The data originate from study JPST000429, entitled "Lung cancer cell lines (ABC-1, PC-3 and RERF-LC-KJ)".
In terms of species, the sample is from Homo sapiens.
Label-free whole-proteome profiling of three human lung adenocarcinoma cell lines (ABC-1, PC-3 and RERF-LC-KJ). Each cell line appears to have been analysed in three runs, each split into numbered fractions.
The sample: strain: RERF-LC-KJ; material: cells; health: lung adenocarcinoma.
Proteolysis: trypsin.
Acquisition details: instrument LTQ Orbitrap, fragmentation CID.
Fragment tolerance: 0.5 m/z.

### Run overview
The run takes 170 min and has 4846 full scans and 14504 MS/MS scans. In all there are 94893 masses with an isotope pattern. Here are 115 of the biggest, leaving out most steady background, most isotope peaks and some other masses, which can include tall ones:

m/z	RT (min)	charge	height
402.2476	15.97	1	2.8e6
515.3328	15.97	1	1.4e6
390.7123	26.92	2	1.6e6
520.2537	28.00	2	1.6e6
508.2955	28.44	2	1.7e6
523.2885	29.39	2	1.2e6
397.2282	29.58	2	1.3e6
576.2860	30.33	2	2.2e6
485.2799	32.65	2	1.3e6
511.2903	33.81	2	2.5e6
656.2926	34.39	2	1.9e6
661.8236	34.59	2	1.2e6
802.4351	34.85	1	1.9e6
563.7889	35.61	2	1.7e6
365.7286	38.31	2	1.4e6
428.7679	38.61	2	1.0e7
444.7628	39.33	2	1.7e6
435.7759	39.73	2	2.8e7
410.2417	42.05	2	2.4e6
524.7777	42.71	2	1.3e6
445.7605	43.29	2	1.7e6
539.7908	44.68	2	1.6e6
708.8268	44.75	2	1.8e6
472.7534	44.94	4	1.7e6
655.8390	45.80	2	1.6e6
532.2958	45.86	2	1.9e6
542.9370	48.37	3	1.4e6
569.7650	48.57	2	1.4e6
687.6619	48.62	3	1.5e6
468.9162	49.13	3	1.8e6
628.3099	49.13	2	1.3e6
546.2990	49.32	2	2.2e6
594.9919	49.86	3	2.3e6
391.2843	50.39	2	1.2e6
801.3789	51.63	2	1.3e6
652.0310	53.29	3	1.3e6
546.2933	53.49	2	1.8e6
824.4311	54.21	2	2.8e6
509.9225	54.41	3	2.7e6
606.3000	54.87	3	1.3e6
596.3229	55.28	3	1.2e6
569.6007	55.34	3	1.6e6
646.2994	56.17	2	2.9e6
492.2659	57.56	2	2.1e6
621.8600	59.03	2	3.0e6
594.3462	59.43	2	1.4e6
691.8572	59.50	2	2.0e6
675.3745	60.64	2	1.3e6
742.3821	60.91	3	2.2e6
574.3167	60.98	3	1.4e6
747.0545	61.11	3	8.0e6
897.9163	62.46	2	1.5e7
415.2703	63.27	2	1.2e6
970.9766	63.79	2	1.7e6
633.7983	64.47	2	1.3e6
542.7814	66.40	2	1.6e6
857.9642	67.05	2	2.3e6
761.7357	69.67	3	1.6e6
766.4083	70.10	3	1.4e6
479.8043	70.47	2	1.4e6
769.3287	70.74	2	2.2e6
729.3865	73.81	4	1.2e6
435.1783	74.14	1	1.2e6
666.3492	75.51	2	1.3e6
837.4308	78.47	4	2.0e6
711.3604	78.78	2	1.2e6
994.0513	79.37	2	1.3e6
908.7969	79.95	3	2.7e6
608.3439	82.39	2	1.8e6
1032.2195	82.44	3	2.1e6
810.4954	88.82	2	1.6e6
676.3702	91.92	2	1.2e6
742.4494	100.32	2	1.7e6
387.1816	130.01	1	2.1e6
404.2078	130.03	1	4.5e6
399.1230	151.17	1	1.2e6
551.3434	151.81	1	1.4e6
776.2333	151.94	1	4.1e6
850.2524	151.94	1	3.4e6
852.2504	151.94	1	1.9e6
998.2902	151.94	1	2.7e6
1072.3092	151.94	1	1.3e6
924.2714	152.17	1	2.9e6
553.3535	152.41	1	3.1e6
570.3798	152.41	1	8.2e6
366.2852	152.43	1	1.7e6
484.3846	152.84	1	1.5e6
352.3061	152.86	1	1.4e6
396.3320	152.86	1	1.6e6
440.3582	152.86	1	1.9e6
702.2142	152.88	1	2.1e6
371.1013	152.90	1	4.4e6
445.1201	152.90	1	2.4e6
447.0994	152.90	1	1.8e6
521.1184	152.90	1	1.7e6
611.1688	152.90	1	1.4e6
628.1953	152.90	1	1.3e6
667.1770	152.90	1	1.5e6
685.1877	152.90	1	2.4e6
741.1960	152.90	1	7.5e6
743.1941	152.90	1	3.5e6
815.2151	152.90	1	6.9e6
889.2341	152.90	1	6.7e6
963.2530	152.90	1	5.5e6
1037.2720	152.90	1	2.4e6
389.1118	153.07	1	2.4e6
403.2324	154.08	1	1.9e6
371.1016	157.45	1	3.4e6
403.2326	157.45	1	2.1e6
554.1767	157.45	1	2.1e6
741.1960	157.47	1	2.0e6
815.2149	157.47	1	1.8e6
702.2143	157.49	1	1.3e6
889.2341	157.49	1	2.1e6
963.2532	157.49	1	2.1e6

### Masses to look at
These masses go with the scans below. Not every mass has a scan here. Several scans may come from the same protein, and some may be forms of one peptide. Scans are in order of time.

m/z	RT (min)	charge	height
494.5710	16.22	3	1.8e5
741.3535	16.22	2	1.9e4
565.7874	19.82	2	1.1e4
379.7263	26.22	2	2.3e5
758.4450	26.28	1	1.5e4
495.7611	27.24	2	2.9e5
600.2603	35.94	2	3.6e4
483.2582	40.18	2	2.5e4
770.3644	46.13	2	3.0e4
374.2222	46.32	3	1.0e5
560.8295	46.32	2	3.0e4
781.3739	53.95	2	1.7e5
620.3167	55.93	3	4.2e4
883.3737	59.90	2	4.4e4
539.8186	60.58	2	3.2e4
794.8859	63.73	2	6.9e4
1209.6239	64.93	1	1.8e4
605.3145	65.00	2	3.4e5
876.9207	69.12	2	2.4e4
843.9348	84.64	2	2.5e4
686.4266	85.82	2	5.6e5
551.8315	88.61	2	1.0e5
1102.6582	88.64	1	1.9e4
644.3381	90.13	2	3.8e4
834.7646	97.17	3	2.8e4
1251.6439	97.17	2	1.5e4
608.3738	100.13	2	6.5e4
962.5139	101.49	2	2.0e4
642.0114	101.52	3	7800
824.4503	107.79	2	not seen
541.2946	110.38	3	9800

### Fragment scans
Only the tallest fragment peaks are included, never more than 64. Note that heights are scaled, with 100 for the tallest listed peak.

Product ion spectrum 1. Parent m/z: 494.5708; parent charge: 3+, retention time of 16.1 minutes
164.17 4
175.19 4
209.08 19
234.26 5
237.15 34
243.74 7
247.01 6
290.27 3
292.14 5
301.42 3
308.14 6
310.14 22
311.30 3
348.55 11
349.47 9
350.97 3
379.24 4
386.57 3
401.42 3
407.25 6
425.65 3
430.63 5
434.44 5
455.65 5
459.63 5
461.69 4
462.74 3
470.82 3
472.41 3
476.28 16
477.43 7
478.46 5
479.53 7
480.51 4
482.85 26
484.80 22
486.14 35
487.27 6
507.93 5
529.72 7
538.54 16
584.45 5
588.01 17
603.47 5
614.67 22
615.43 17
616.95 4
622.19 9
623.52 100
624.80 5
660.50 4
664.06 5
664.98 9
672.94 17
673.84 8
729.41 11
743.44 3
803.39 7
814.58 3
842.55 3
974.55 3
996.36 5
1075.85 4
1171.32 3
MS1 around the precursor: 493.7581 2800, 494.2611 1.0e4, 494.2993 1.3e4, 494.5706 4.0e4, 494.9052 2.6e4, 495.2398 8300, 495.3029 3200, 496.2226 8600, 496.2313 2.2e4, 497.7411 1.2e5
Possible peptides:
* HVAVTNMNEHSSR (99%)
From: Kinesin-1 heavy chain (KIF5B, P33176) (or a close relative)
Peak assignments:
* 209.08 = a2
* 237.15 = b2
* 290.27 = b3-H2O
* 308.14 = b3
* 407.25 = b4
* 434.44 = b8^2+
* 486.14 = y4
* 487.27 = y4 isotope
* 538.54 = y9^2+
* 588.01 = y10^2+
* 614.67 = y11-H2O^2+ or y11-NH3^2+
* 622.19 = b6
* 623.52 = y11^2+
* 672.94 = y12^2+
* 729.41 = y6
* 974.55 = y8
* 996.36 = b9

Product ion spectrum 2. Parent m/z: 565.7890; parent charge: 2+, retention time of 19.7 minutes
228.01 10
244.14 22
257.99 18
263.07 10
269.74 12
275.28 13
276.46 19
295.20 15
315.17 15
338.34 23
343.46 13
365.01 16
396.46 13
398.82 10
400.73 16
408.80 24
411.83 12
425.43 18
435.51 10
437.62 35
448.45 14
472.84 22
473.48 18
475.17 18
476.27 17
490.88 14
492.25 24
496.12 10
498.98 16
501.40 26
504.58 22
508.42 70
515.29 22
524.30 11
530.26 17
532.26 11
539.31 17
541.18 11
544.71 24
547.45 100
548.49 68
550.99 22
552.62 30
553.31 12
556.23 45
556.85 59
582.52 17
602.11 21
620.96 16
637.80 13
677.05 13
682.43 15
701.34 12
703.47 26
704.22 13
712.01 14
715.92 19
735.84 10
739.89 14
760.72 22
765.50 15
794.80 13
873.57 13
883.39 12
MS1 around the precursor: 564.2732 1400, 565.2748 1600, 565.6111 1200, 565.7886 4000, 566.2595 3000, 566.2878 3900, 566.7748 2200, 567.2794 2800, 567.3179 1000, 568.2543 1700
Possible peptides:
* DAAGLEC[+71.0371]KPR (70%)
From: Serrate RNA effector molecule homolog (SRRT, Q9BXP5), if the peptide is right
Peak assignments:
* 257.99 = b3
* 315.17 = b4
* 408.80 = y6^2+
* 437.62 = y7^2+
* 472.84 = y8^2+
* 508.42 = y9^2+
* 556.85 = p-H2O^2+
* 703.47 = y5

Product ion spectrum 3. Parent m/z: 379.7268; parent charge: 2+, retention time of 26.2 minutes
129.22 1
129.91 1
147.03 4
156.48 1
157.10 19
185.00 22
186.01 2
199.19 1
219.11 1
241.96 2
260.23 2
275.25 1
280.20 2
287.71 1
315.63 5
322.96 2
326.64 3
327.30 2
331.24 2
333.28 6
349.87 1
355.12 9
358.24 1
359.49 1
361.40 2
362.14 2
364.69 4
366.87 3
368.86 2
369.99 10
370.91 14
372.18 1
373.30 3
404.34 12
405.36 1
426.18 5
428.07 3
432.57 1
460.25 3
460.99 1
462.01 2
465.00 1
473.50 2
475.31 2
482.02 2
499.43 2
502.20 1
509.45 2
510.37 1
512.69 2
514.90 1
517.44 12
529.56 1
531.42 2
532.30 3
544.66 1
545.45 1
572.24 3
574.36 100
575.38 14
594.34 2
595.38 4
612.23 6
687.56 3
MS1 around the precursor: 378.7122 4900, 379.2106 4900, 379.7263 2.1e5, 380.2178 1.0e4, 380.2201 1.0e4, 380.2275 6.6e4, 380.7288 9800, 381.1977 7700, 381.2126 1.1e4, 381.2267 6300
Possible peptides:
* LAGLAADK (85%)
From: Fez family zinc finger protein 2 (FEZF2, Q8TBJ5)
Peak assignments:
* 147.03 = y1
* 157.10 = a2
* 185.00 = b2
* 241.96 = b3
* 333.28 = y3
* 355.12 = b4
* 370.91 = p-H2O^2+
* 404.34 = y4
* 405.36 = y4 isotope
* 426.18 = b5
* 517.44 = y5
* 574.36 = y6
* 575.38 = y6 isotope
* 612.23 = b7

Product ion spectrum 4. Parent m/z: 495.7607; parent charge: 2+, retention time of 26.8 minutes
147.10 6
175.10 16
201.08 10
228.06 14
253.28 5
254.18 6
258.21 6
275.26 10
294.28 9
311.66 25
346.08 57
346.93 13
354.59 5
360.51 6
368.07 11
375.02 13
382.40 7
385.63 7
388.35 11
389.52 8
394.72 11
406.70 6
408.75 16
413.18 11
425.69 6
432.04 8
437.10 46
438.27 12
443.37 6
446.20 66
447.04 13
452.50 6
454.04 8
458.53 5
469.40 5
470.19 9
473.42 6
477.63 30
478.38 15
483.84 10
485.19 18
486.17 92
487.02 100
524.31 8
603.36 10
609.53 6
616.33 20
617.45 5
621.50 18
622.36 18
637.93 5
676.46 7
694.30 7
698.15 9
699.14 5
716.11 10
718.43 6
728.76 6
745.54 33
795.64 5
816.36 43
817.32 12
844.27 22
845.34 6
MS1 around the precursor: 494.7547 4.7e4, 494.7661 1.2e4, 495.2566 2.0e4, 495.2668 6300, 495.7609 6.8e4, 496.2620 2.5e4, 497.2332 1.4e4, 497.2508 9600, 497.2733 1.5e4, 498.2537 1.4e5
Possible peptides:
* SSAEEVLQK (99%)
From: Ubiquitin-like modifier-activating enzyme 6 (UBA6, A0AVT1)
Peak assignments:
* 175.10 = b2
* 228.06 = b3-H2O
* 258.21 = y2-NH3
* 275.26 = y2
* 375.02 = b4
* 388.35 = y3
* 408.75 = y7^2+
* 470.19 = y4-NH3
* 487.02 = p-H2O^2+
* 603.36 = b6
* 616.33 = y5
* 617.45 = y5 isotope
* 698.15 = b7-H2O
* 716.11 = b7
* 745.54 = y6
* 816.36 = y7
* 817.32 = y7 isotope
* 844.27 = b8
* 845.34 = b8 isotope

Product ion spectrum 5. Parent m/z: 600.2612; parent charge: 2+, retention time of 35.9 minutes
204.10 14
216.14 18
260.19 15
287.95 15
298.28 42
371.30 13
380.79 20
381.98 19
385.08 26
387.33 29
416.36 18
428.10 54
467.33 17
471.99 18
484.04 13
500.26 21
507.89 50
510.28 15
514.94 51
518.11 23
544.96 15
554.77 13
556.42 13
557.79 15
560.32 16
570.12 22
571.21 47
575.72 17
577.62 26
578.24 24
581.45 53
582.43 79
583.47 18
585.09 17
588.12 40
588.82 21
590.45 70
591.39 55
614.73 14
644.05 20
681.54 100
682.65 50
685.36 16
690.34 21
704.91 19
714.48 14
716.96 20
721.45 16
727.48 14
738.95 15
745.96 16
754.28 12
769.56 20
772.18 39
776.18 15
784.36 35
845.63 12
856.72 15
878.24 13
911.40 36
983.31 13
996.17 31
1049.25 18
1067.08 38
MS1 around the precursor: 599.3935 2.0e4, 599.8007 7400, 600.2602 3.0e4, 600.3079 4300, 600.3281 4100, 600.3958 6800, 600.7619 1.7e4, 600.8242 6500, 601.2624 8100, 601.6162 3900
Possible peptides:
* GNAGQSNYGFAN (45%)
From: Fatty acid synthase (FASN, P49327), if the peptide is right
Peak assignments:
* 204.10 = y2
* 428.10 = b5
* 514.94 = b6
* 571.21 = y5
* 772.18 = y7
* 996.17 = b10
* 1049.25 = b11-H2O
* 1067.08 = b11

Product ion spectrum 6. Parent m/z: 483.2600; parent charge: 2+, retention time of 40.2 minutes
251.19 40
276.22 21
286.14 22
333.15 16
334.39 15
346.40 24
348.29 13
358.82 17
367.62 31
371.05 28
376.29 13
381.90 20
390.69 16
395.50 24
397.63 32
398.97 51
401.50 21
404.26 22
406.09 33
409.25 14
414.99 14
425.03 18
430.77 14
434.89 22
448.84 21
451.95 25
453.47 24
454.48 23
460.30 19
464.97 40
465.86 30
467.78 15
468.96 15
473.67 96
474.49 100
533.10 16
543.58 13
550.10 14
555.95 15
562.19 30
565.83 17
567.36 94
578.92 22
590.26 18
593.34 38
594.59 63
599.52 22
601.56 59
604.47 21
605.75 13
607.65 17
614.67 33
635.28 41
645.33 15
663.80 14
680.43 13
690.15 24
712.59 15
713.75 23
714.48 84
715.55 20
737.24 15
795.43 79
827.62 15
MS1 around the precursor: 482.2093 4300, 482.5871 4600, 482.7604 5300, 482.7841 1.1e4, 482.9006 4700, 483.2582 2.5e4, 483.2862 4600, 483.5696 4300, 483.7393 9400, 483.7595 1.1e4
Possible peptides:
* GLDIYQTR (99%)
From: ER membrane protein complex subunit 1 (EMC1, Q8N766)
Peak assignments:
* 276.22 = y2
* 286.14 = b3
* 398.97 = b4
* 404.26 = y3
* 474.49 = p-H2O^2+
* 562.19 = b5
* 567.36 = y4
* 680.43 = y5
* 690.15 = b6
* 795.43 = y6

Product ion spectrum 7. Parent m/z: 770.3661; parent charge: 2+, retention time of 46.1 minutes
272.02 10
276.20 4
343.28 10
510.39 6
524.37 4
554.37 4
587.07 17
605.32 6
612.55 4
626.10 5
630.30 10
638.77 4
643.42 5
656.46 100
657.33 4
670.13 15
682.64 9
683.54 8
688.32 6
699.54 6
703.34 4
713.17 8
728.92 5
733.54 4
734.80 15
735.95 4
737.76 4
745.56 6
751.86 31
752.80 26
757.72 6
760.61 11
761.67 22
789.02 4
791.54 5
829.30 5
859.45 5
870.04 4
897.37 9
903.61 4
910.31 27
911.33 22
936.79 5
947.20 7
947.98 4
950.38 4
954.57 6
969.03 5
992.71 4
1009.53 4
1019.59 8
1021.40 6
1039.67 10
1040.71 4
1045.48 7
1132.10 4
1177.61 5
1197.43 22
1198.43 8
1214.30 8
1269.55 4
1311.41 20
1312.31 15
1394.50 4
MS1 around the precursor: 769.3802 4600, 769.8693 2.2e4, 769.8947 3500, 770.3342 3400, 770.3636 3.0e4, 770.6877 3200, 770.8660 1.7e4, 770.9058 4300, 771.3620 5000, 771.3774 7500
Possible peptides:
* C[+71.0371]PAGTEPAVGFEYK (90%)
From: Endosome/lysosome-associated apoptosis and autophagy regulator 1 (ELAPOR1, Q6UXG2)
Peak assignments:
* 272.02 = b2
* 343.28 = b3
* 630.30 = b6
* 643.42 = y5
* 897.37 = b9
* 910.31 = y8
* 954.57 = b10
* 1021.40 = y9-H2O
* 1039.67 = y9
* 1040.71 = y9 isotope
* 1197.43 = y11
* 1198.43 = y11 isotope

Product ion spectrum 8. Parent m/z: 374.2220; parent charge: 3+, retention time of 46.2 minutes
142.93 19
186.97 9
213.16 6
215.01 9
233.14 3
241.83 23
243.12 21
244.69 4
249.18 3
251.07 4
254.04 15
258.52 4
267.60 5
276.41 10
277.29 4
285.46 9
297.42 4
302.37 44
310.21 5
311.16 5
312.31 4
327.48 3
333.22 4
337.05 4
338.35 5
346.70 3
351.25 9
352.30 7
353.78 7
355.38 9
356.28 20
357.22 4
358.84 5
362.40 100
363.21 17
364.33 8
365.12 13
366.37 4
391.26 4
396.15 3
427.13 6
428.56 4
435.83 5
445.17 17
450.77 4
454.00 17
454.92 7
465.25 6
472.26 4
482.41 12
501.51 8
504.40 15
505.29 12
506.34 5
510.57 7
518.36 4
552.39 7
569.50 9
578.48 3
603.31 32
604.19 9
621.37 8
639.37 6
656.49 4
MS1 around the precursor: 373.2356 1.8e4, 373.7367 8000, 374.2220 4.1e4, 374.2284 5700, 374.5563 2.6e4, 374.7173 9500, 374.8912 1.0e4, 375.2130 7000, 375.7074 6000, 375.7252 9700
Possible peptides:
* TIHLSSIRPP (99%)
From: Staphylococcal nuclease domain-containing protein 1 (SND1, Q7KZF4)
Peak assignments:
* 213.16 = y2
* 241.83 = y4^2+
* 285.46 = y5^2+
* 351.25 = y3-H2O
* 454.00 = y8^2+
* 482.41 = y4
* 552.39 = b5
* 569.50 = y5
* 621.37 = b6-H2O
* 656.49 = y6

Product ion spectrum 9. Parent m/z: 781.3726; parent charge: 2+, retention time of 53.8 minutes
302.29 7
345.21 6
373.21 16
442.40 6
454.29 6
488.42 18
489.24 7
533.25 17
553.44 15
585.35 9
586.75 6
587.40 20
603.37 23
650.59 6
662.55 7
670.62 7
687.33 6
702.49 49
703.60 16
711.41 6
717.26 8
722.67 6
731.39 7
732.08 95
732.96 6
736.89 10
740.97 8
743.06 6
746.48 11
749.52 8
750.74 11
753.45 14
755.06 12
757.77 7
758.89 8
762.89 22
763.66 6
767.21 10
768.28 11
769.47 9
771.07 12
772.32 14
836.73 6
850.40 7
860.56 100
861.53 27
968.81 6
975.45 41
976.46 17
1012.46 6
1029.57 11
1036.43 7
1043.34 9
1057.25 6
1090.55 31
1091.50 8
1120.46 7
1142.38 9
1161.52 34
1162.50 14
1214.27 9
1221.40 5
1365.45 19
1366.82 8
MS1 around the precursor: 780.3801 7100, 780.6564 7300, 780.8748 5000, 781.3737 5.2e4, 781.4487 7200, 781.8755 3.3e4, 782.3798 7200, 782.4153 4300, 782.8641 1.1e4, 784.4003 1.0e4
Possible peptides:
* VPGFADDPTELAC[+71.0371]R (90%)
From: Prostaglandin F2 receptor negative regulator (PTGFRN, Q9P2B2)
Peak assignments:
* 373.21 = a4
* 454.29 = b5-H2O
* 488.42 = y8^2+
* 533.25 = y4
* 587.40 = b6
* 662.55 = y5
* 702.49 = b7
* 703.60 = b7 isotope
* 732.08 = y13^2+
* 746.48 = y6-NH3
* 772.32 = p-H2O^2+
* 860.56 = y7
* 861.53 = y7 isotope
* 975.45 = y8
* 976.46 = y8 isotope
* 1029.57 = b10
* 1090.55 = y9
* 1091.50 = y9 isotope
* 1142.38 = b11
* 1161.52 = y10
* 1162.50 = y10 isotope
* 1365.45 = y12

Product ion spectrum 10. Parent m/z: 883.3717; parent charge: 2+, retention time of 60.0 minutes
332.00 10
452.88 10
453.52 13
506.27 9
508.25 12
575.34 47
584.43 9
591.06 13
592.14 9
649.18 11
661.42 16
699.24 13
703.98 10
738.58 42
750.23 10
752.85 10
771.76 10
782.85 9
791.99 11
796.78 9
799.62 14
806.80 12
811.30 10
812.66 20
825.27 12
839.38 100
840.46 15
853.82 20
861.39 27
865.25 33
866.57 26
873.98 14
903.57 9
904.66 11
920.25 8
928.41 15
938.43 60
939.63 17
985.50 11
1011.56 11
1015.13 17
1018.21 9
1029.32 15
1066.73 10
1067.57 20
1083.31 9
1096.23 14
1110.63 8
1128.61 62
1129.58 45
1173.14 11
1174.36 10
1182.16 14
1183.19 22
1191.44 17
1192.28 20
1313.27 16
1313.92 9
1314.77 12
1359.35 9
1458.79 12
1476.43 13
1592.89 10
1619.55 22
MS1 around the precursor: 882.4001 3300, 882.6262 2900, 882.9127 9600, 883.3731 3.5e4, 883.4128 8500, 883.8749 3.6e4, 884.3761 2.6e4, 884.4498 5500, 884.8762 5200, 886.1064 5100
Possible peptides:
* C[+71.0371]DYMDEVTYGELEK (90%)
From: Heterogeneous nuclear ribonucleoprotein U-like protein 2 (HNRNPUL2, Q1KMD3)
Peak assignments:
* 575.34 = y5
* 699.24 = b5
* 738.58 = y6
* 839.38 = y7
* 840.46 = y7 isotope
* 938.43 = y8
* 939.63 = y8 isotope
* 1067.57 = y9
* 1191.44 = b9
* 1359.35 = b11-H2O
* 1476.43 = y12
* 1619.55 = b13

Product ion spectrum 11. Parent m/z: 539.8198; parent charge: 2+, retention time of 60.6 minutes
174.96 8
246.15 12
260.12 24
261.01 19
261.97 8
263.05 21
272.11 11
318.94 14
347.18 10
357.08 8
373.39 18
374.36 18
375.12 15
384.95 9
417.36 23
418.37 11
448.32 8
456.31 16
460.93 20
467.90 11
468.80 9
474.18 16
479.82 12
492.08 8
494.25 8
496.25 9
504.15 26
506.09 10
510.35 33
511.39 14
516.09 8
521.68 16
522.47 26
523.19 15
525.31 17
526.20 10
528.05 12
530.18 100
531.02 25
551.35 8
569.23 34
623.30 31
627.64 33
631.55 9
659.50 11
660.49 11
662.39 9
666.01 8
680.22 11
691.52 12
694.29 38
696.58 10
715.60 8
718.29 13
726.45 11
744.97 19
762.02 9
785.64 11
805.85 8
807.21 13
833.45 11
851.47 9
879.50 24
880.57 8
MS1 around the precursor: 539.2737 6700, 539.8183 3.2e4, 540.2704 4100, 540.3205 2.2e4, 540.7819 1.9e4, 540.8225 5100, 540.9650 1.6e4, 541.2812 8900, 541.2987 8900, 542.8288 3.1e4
Possible peptides:
* SALLALYTAR (99%)
From: Inositol polyphosphate 4-phosphatase type II (INPP4B, O15327)
Peak assignments:
* 174.96 = y1
* 246.15 = y2
* 272.11 = b3
* 347.18 = y3
* 456.31 = b5
* 460.93 = y8^2+
* 510.35 = y4
* 511.39 = y4 isotope
* 551.35 = b6-H2O
* 569.23 = b6
* 623.30 = y5
* 694.29 = y6
* 833.45 = b8

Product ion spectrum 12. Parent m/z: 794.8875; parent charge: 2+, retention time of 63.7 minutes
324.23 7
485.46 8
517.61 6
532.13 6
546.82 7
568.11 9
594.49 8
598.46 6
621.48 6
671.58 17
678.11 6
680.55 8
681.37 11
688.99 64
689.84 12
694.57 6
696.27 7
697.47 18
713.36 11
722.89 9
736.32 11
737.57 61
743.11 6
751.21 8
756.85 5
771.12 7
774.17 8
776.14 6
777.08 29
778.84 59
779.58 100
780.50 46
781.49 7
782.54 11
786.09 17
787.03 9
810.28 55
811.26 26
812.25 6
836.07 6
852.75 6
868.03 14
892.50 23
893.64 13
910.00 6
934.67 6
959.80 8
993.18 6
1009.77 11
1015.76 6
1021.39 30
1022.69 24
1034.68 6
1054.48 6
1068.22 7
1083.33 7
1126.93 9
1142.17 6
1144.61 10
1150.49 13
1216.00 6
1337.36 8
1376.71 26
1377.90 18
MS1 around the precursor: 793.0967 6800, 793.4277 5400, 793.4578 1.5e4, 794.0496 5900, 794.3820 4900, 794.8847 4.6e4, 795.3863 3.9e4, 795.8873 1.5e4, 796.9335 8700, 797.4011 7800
Possible peptides:
* DPPEEEIPFC[+71.0371]TLK (90%)
From: Ubiquitin-like modifier-activating enzyme 6 (UBA6, A0AVT1)
Peak assignments:
* 568.11 = b5
* 688.99 = y11^2+
* 697.47 = b6
* 737.57 = y12^2+
* 779.58 = y6
* 780.50 = y6 isotope
* 786.09 = p-H2O^2+
* 810.28 = b7
* 811.26 = b7 isotope
* 892.50 = y7
* 893.64 = y7 isotope
* 1021.39 = y8
* 1054.48 = b9
* 1150.49 = y9
* 1376.71 = y11
* 1377.90 = y11 isotope

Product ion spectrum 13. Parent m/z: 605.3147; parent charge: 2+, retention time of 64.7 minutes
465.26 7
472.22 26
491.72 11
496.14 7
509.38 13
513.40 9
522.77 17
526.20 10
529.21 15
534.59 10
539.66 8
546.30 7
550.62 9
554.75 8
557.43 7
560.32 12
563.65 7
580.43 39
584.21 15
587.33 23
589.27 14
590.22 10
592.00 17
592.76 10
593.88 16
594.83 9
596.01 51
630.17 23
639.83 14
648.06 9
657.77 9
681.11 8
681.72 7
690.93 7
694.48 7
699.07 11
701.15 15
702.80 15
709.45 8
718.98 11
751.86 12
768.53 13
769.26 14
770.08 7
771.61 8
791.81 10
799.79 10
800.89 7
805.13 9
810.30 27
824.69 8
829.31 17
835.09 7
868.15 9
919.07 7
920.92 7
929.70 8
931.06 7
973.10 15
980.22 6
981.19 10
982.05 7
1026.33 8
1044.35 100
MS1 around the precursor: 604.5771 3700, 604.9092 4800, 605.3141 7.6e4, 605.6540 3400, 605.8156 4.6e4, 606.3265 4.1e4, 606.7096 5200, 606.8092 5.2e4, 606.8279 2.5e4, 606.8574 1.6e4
Possible peptides:
* VLPAQATEYAF (99%)
From: Staphylococcal nuclease domain-containing protein 1 (SND1, Q7KZF4)
Peak assignments:
* 509.38 = b5
* 529.21 = y4
* 580.43 = b6
* 596.01 = p-H2O^2+
* 630.17 = y5
* 681.11 = b7
* 701.15 = y6
* 810.30 = b8
* 829.31 = y7
* 1026.33 = b10-H2O
* 1044.35 = b10

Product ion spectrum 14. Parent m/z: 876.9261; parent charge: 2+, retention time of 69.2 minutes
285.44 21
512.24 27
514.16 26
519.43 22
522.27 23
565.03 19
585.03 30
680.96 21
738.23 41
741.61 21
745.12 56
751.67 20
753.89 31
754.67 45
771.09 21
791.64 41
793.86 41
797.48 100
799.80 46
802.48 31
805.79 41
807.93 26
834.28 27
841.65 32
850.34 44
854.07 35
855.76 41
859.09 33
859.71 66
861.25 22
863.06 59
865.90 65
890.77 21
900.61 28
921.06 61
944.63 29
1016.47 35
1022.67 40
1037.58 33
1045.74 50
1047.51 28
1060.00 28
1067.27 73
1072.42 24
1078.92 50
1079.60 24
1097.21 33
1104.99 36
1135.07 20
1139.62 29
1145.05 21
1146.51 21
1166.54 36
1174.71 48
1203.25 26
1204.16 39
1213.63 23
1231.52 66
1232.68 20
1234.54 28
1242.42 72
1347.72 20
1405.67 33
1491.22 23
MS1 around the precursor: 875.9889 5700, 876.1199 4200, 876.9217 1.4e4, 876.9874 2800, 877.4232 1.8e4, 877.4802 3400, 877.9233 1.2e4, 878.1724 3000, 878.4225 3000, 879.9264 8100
Possible peptides:
* VFFQGETFDYIGSSR (99%)
From: Nicastrin (NCSTN, Q92542)
Peak assignments:
* 519.43 = y5
* 522.27 = b4
* 753.89 = y13^2+
* 797.48 = y7
* 944.63 = y8
* 1045.74 = y9
* 1174.71 = y10
* 1213.63 = y11-H2O
* 1231.52 = y11
* 1232.68 = y11 isotope
* 1234.54 = b10
* 1347.72 = b11

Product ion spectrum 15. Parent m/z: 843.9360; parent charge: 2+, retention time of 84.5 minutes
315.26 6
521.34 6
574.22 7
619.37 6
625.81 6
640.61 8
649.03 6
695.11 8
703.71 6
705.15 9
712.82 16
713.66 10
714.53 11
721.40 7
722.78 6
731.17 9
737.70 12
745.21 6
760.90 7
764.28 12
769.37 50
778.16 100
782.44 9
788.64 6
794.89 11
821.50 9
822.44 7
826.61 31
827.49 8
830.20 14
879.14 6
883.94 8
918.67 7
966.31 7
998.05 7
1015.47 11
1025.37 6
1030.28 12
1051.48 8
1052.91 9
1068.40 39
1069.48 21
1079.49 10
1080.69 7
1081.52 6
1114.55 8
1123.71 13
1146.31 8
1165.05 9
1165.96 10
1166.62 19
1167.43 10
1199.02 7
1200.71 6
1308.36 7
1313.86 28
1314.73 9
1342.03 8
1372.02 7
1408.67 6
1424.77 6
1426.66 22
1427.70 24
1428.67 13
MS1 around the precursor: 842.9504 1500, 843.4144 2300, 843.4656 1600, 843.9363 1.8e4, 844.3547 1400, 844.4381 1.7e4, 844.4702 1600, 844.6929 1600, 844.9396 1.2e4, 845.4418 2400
Possible peptides:
* FDLNEPLHLSFLQN (99%)
From: Ubiquitin-like modifier-activating enzyme 6 (UBA6, A0AVT1)
Peak assignments:
* 521.34 = y4
* 619.37 = b5
* 712.82 = y12^2+
* 721.40 = y6
* 778.16 = b13^2+
* 966.31 = b8
* 1068.40 = y9
* 1069.48 = y9 isotope
* 1079.49 = b9
* 1166.62 = b10
* 1167.43 = b10 isotope
* 1408.67 = b12-H2O
* 1424.77 = y12
* 1426.66 = b12
* 1427.70 = b12 isotope

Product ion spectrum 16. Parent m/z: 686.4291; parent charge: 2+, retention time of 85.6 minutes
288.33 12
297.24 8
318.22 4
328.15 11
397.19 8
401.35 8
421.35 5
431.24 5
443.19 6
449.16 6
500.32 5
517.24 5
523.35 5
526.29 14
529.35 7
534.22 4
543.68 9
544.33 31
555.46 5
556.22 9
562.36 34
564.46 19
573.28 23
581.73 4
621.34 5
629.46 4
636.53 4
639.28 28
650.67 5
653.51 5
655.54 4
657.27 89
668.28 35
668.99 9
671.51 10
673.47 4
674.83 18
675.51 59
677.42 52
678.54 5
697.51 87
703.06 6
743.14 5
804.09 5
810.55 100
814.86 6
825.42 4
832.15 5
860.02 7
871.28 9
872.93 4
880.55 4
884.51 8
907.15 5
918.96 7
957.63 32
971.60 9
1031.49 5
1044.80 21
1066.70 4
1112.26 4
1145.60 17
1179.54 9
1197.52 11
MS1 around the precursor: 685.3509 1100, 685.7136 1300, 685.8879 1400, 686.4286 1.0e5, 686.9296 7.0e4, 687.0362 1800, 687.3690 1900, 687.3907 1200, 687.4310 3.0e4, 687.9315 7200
Possible peptides:
* LLTSFLPAQLLR (99%)
From: Amino acid transporter heavy chain SLC3A2 (SLC3A2, P08195)
Peak assignments:
* 288.33 = y2
* 328.15 = b3
* 397.19 = b4-H2O
* 401.35 = y3
* 529.35 = y4
* 534.22 = a5
* 544.33 = b5-H2O
* 562.36 = b5
* 564.46 = y10-H2O^2+
* 573.28 = y10^2+
* 675.51 = b6
* 677.42 = p-H2O^2+
* 697.51 = y6
* 810.55 = y7
* 825.42 = b8-H2O
* 957.63 = y8
* 971.60 = b9
* 1044.80 = y9
* 1066.70 = b10-H2O
* 1145.60 = y10
* 1197.52 = b11

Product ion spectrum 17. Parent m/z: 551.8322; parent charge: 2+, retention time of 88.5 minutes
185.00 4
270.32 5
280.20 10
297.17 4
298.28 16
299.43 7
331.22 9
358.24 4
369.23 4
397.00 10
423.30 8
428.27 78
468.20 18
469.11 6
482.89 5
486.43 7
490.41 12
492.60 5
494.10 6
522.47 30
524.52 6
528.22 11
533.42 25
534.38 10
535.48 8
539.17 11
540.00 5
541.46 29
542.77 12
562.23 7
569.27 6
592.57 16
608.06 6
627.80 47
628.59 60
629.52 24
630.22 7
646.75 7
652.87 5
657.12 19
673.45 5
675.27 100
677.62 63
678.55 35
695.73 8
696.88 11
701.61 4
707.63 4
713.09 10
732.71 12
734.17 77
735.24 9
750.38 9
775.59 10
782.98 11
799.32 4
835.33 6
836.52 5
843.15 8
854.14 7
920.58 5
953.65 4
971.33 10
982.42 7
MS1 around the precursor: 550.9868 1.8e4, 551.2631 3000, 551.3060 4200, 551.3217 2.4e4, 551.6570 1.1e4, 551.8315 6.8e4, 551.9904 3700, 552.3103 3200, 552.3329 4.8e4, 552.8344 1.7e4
Relative to scan 16, this peptide measures about 269.19 Da lighter. The peaks in common include scan 16's b5 and b6. Moved by the same mass: that scan's y6 to 428.27 (y4 here), y7 to 541.46 (y5 here), y9 to 775.59 (y7 here).
Possible peptides:
* LLTSFLPAQL (99%)
From: Amino acid transporter heavy chain SLC3A2 (SLC3A2, P08195)
Peak assignments:
* 331.22 = y3
* 397.00 = b4-H2O
* 428.27 = y4
* 541.46 = y5
* 542.77 = p-H2O^2+
* 562.23 = b5
* 675.27 = b6
* 775.59 = y7

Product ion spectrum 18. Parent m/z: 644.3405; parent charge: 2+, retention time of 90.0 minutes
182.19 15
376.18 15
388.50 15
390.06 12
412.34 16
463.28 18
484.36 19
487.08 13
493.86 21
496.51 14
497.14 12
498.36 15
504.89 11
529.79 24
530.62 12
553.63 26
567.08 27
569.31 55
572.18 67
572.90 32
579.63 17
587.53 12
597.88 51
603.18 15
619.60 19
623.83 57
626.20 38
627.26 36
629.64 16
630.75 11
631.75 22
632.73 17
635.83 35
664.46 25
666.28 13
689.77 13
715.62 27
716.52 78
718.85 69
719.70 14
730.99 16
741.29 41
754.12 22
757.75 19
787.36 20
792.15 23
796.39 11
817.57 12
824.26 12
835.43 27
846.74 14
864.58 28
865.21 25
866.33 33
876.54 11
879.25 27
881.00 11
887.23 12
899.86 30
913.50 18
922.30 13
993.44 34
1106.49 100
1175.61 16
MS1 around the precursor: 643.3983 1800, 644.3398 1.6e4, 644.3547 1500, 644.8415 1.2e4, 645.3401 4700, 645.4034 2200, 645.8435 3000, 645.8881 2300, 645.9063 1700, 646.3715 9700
Possible peptides:
* IVQDIFNYIY (45%)
From: Kinesin-1 heavy chain (KIF5B, P33176), if the peptide is right
Peak assignments:
* 569.31 = b5
* 572.18 = y4
* 993.44 = b8
* 1106.49 = b9

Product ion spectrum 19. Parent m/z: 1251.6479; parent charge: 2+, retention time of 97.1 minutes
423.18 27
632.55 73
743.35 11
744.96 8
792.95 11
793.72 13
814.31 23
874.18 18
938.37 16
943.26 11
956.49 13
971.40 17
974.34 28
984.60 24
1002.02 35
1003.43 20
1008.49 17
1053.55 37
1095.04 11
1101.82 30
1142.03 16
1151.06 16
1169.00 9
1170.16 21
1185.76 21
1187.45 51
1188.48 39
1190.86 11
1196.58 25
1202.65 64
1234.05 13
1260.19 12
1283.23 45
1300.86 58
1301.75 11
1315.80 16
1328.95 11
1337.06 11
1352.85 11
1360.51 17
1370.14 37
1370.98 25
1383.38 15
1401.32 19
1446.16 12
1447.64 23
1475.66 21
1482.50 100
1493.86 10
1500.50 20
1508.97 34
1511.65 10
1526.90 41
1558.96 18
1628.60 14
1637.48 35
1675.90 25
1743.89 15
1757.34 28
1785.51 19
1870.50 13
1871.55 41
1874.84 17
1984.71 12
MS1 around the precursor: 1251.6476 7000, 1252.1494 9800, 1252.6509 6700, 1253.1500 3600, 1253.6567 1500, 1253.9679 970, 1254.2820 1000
Possible peptides:
* NSLVAEEAELMITVQELNLEEK (99%)
From: [F-actin]-monooxygenase MICAL1 (MICAL1, Q8TDZ2)
Peak assignments:
* 632.55 = y5
* 743.35 = b7
* 814.31 = b8
* 943.26 = b9
* 984.60 = y8-H2O
* 1101.82 = y9
* 1151.06 = y20^2+
* 1185.76 = y21-H2O^2+ or y10-NH3
* 1187.45 = b11
* 1188.48 = b11 isotope
* 1202.65 = y10
* 1300.86 = b12
* 1301.75 = b12 isotope
* 1315.80 = y11
* 1628.60 = b15

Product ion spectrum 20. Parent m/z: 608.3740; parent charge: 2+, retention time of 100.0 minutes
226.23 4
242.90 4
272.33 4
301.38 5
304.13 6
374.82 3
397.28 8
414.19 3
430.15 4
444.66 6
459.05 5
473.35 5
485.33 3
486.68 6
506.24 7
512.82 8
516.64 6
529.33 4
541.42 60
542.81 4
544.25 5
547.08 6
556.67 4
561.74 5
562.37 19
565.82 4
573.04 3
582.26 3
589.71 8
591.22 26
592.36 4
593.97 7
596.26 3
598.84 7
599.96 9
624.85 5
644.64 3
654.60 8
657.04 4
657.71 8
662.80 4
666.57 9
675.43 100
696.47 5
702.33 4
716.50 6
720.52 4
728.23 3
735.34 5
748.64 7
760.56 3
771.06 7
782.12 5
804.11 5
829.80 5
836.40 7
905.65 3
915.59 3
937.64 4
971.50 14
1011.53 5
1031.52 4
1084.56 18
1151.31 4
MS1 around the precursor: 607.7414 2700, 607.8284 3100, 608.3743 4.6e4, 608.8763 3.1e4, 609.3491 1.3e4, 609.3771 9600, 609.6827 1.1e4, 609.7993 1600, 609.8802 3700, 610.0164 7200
Relative to scan 17, the neutral mass is about 113.08 Da heavier. Recurring here: scan 17's b5 and b6. Moved by the same mass: that scan's y4 to 541.42 (y5 here), y5 to 654.60 (y6 here).
Possible peptides:
* LLTSFLPAQLL (99%)
From: Amino acid transporter heavy chain SLC3A2 (SLC3A2, P08195)
Peak assignments:
* 397.28 = b4-H2O
* 541.42 = y5
* 562.37 = b5
* 654.60 = y6
* 675.43 = b6
* 971.50 = b9
* 1084.56 = b10

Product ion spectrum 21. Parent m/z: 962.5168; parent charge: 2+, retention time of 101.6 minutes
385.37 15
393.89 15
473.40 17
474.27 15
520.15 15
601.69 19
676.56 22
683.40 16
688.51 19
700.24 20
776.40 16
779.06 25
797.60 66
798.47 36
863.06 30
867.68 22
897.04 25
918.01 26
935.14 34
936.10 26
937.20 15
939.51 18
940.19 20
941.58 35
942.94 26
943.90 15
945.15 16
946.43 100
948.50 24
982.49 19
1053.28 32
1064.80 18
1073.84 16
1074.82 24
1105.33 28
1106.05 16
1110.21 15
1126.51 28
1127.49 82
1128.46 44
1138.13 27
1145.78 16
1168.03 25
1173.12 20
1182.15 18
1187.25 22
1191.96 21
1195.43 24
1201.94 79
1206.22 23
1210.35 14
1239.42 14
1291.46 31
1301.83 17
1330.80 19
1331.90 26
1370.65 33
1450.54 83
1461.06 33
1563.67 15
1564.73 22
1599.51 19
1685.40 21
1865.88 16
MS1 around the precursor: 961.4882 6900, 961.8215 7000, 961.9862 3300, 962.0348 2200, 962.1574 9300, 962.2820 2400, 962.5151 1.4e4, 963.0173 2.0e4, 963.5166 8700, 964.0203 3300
Possible peptides:
* EDWYEQLYPLILTLK (99%)
From: Inositol polyphosphate 4-phosphatase type II (INPP4B, O15327)
Peak assignments:
* 601.69 = y10^2+
* 683.40 = y6-NH3
* 797.60 = y7
* 798.47 = y7 isotope
* 946.43 = b7-H2O
* 1073.84 = y9
* 1127.49 = b8
* 1128.46 = b8 isotope
* 1201.94 = y10
* 1330.80 = y11
* 1450.54 = b11
* 1563.67 = b12

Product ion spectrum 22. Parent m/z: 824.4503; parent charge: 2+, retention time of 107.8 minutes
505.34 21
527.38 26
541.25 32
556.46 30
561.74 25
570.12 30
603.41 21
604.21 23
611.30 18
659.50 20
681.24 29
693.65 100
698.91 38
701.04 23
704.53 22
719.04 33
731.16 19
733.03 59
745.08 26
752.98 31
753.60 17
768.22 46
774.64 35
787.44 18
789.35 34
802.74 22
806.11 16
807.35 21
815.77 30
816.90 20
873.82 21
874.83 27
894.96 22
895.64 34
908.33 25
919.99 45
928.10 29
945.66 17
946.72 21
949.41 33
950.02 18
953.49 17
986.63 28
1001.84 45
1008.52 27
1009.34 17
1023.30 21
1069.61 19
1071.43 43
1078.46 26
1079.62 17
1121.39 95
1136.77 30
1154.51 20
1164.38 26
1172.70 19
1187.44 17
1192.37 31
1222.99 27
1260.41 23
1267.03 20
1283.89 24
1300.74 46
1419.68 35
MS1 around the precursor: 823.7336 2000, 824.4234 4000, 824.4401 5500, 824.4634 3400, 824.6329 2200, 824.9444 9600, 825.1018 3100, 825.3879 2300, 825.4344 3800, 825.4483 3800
Possible peptides:
* GFSFMEPVLIAVQPL (95%)
From: Macrophage-stimulating protein receptor (MST1R, Q04912)
Peak assignments:
* 527.38 = y5
* 570.12 = b5
* 681.24 = b6-H2O
* 698.91 = b6
* 949.41 = y9
* 1008.52 = b9
* 1009.34 = b9 isotope
* 1078.46 = y10
* 1079.62 = y10 isotope
* 1121.39 = b10
* 1192.37 = b11
* 1419.68 = b13

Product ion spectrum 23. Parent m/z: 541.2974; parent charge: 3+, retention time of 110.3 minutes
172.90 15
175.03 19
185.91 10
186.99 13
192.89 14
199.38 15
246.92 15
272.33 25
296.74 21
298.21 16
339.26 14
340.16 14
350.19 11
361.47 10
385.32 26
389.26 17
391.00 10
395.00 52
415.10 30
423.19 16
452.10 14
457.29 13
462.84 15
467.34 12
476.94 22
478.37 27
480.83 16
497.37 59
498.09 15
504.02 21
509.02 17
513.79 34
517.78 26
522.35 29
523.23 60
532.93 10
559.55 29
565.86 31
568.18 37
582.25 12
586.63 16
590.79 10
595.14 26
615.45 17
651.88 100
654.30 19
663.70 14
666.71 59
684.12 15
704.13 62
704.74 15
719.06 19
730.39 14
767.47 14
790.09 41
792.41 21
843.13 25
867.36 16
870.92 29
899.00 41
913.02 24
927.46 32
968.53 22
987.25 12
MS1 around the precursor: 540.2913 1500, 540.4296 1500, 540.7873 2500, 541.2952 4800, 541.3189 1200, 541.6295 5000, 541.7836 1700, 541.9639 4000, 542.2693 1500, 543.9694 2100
Possible peptides:
* SPWFPHFPQILPR (98%)
From: Putative uncharacterized protein LINC00574 (LINC00574, Q9H8X3)
Peak assignments:
* 175.03 = y1
* 272.33 = y2
* 385.32 = y3
* 615.45 = b5

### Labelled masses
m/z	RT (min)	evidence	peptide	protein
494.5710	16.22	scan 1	HVAVTNMNEHSSR	KIF5B (or a close relative)
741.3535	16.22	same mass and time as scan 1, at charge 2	HVAVTNMNEHSSR	KIF5B (or a close relative)
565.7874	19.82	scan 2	DAAGLEC[+71.0371]KPR (uncertain)	SRRT, if the peptide is right
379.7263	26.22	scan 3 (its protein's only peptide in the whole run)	LAGLAADK	FEZF2 (rests on one peptide)
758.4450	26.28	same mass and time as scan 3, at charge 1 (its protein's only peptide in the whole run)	LAGLAADK	FEZF2 (rests on one peptide)
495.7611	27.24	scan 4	SSAEEVLQK	UBA6
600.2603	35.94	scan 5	GNAGQSNYGFAN (only a guess)	FASN, if the peptide is right
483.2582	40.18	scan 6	GLDIYQTR	EMC1
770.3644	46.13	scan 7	C[+71.0371]PAGTEPAVGFEYK	ELAPOR1
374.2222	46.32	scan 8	TIHLSSIRPP	SND1
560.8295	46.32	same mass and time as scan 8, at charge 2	TIHLSSIRPP	SND1
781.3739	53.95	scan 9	VPGFADDPTELAC[+71.0371]R	PTGFRN
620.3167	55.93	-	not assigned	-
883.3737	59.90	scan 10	C[+71.0371]DYMDEVTYGELEK	HNRNPUL2
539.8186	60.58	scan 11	SALLALYTAR	INPP4B
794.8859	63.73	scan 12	DPPEEEIPFC[+71.0371]TLK	UBA6
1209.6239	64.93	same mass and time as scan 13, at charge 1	VLPAQATEYAF	SND1
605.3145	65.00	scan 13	VLPAQATEYAF	SND1
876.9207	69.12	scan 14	VFFQGETFDYIGSSR	NCSTN
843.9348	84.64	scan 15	FDLNEPLHLSFLQN	UBA6
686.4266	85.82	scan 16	LLTSFLPAQLLR	SLC3A2
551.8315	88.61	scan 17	LLTSFLPAQL	SLC3A2
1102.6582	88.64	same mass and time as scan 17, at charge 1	LLTSFLPAQL	SLC3A2
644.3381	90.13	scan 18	IVQDIFNYIY (only a guess)	KIF5B, if the peptide is right
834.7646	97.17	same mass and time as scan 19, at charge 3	NSLVAEEAELMITVQELNLEEK	MICAL1
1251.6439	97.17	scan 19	NSLVAEEAELMITVQELNLEEK	MICAL1
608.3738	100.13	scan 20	LLTSFLPAQLL	SLC3A2
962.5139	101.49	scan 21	EDWYEQLYPLILTLK	INPP4B
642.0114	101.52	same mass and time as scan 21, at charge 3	EDWYEQLYPLILTLK	INPP4B
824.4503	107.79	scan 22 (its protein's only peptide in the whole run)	GFSFMEPVLIAVQPL	MST1R (rests on one peptide)
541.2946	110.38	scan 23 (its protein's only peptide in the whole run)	SPWFPHFPQILPR	LINC00574 (rests on one peptide)

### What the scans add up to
- Scans 4, 12 and 15: 3 peptides of Ubiquitin-like modifier-activating enzyme 6 (UBA6, A0AVT1). These scans cover residues 616-628, 664-672 and 747-760 of its 1052 residues.
- Scans 8 and 13: 2 peptides of Staphylococcal nuclease domain-containing protein 1 (SND1, Q7KZF4). These scans cover residues 367-376 and 788-798 of its 910 residues.
- Scans 11 and 21: 2 peptides of Inositol polyphosphate 4-phosphatase type II (INPP4B, O15327). These scans cover residues 468-477 and 574-588 of its 924 residues.
- Scans 16, 17 and 20: 3 peptides of Amino acid transporter heavy chain SLC3A2 (SLC3A2, P08195). These scans cover residues 440-451 of its 630 residues.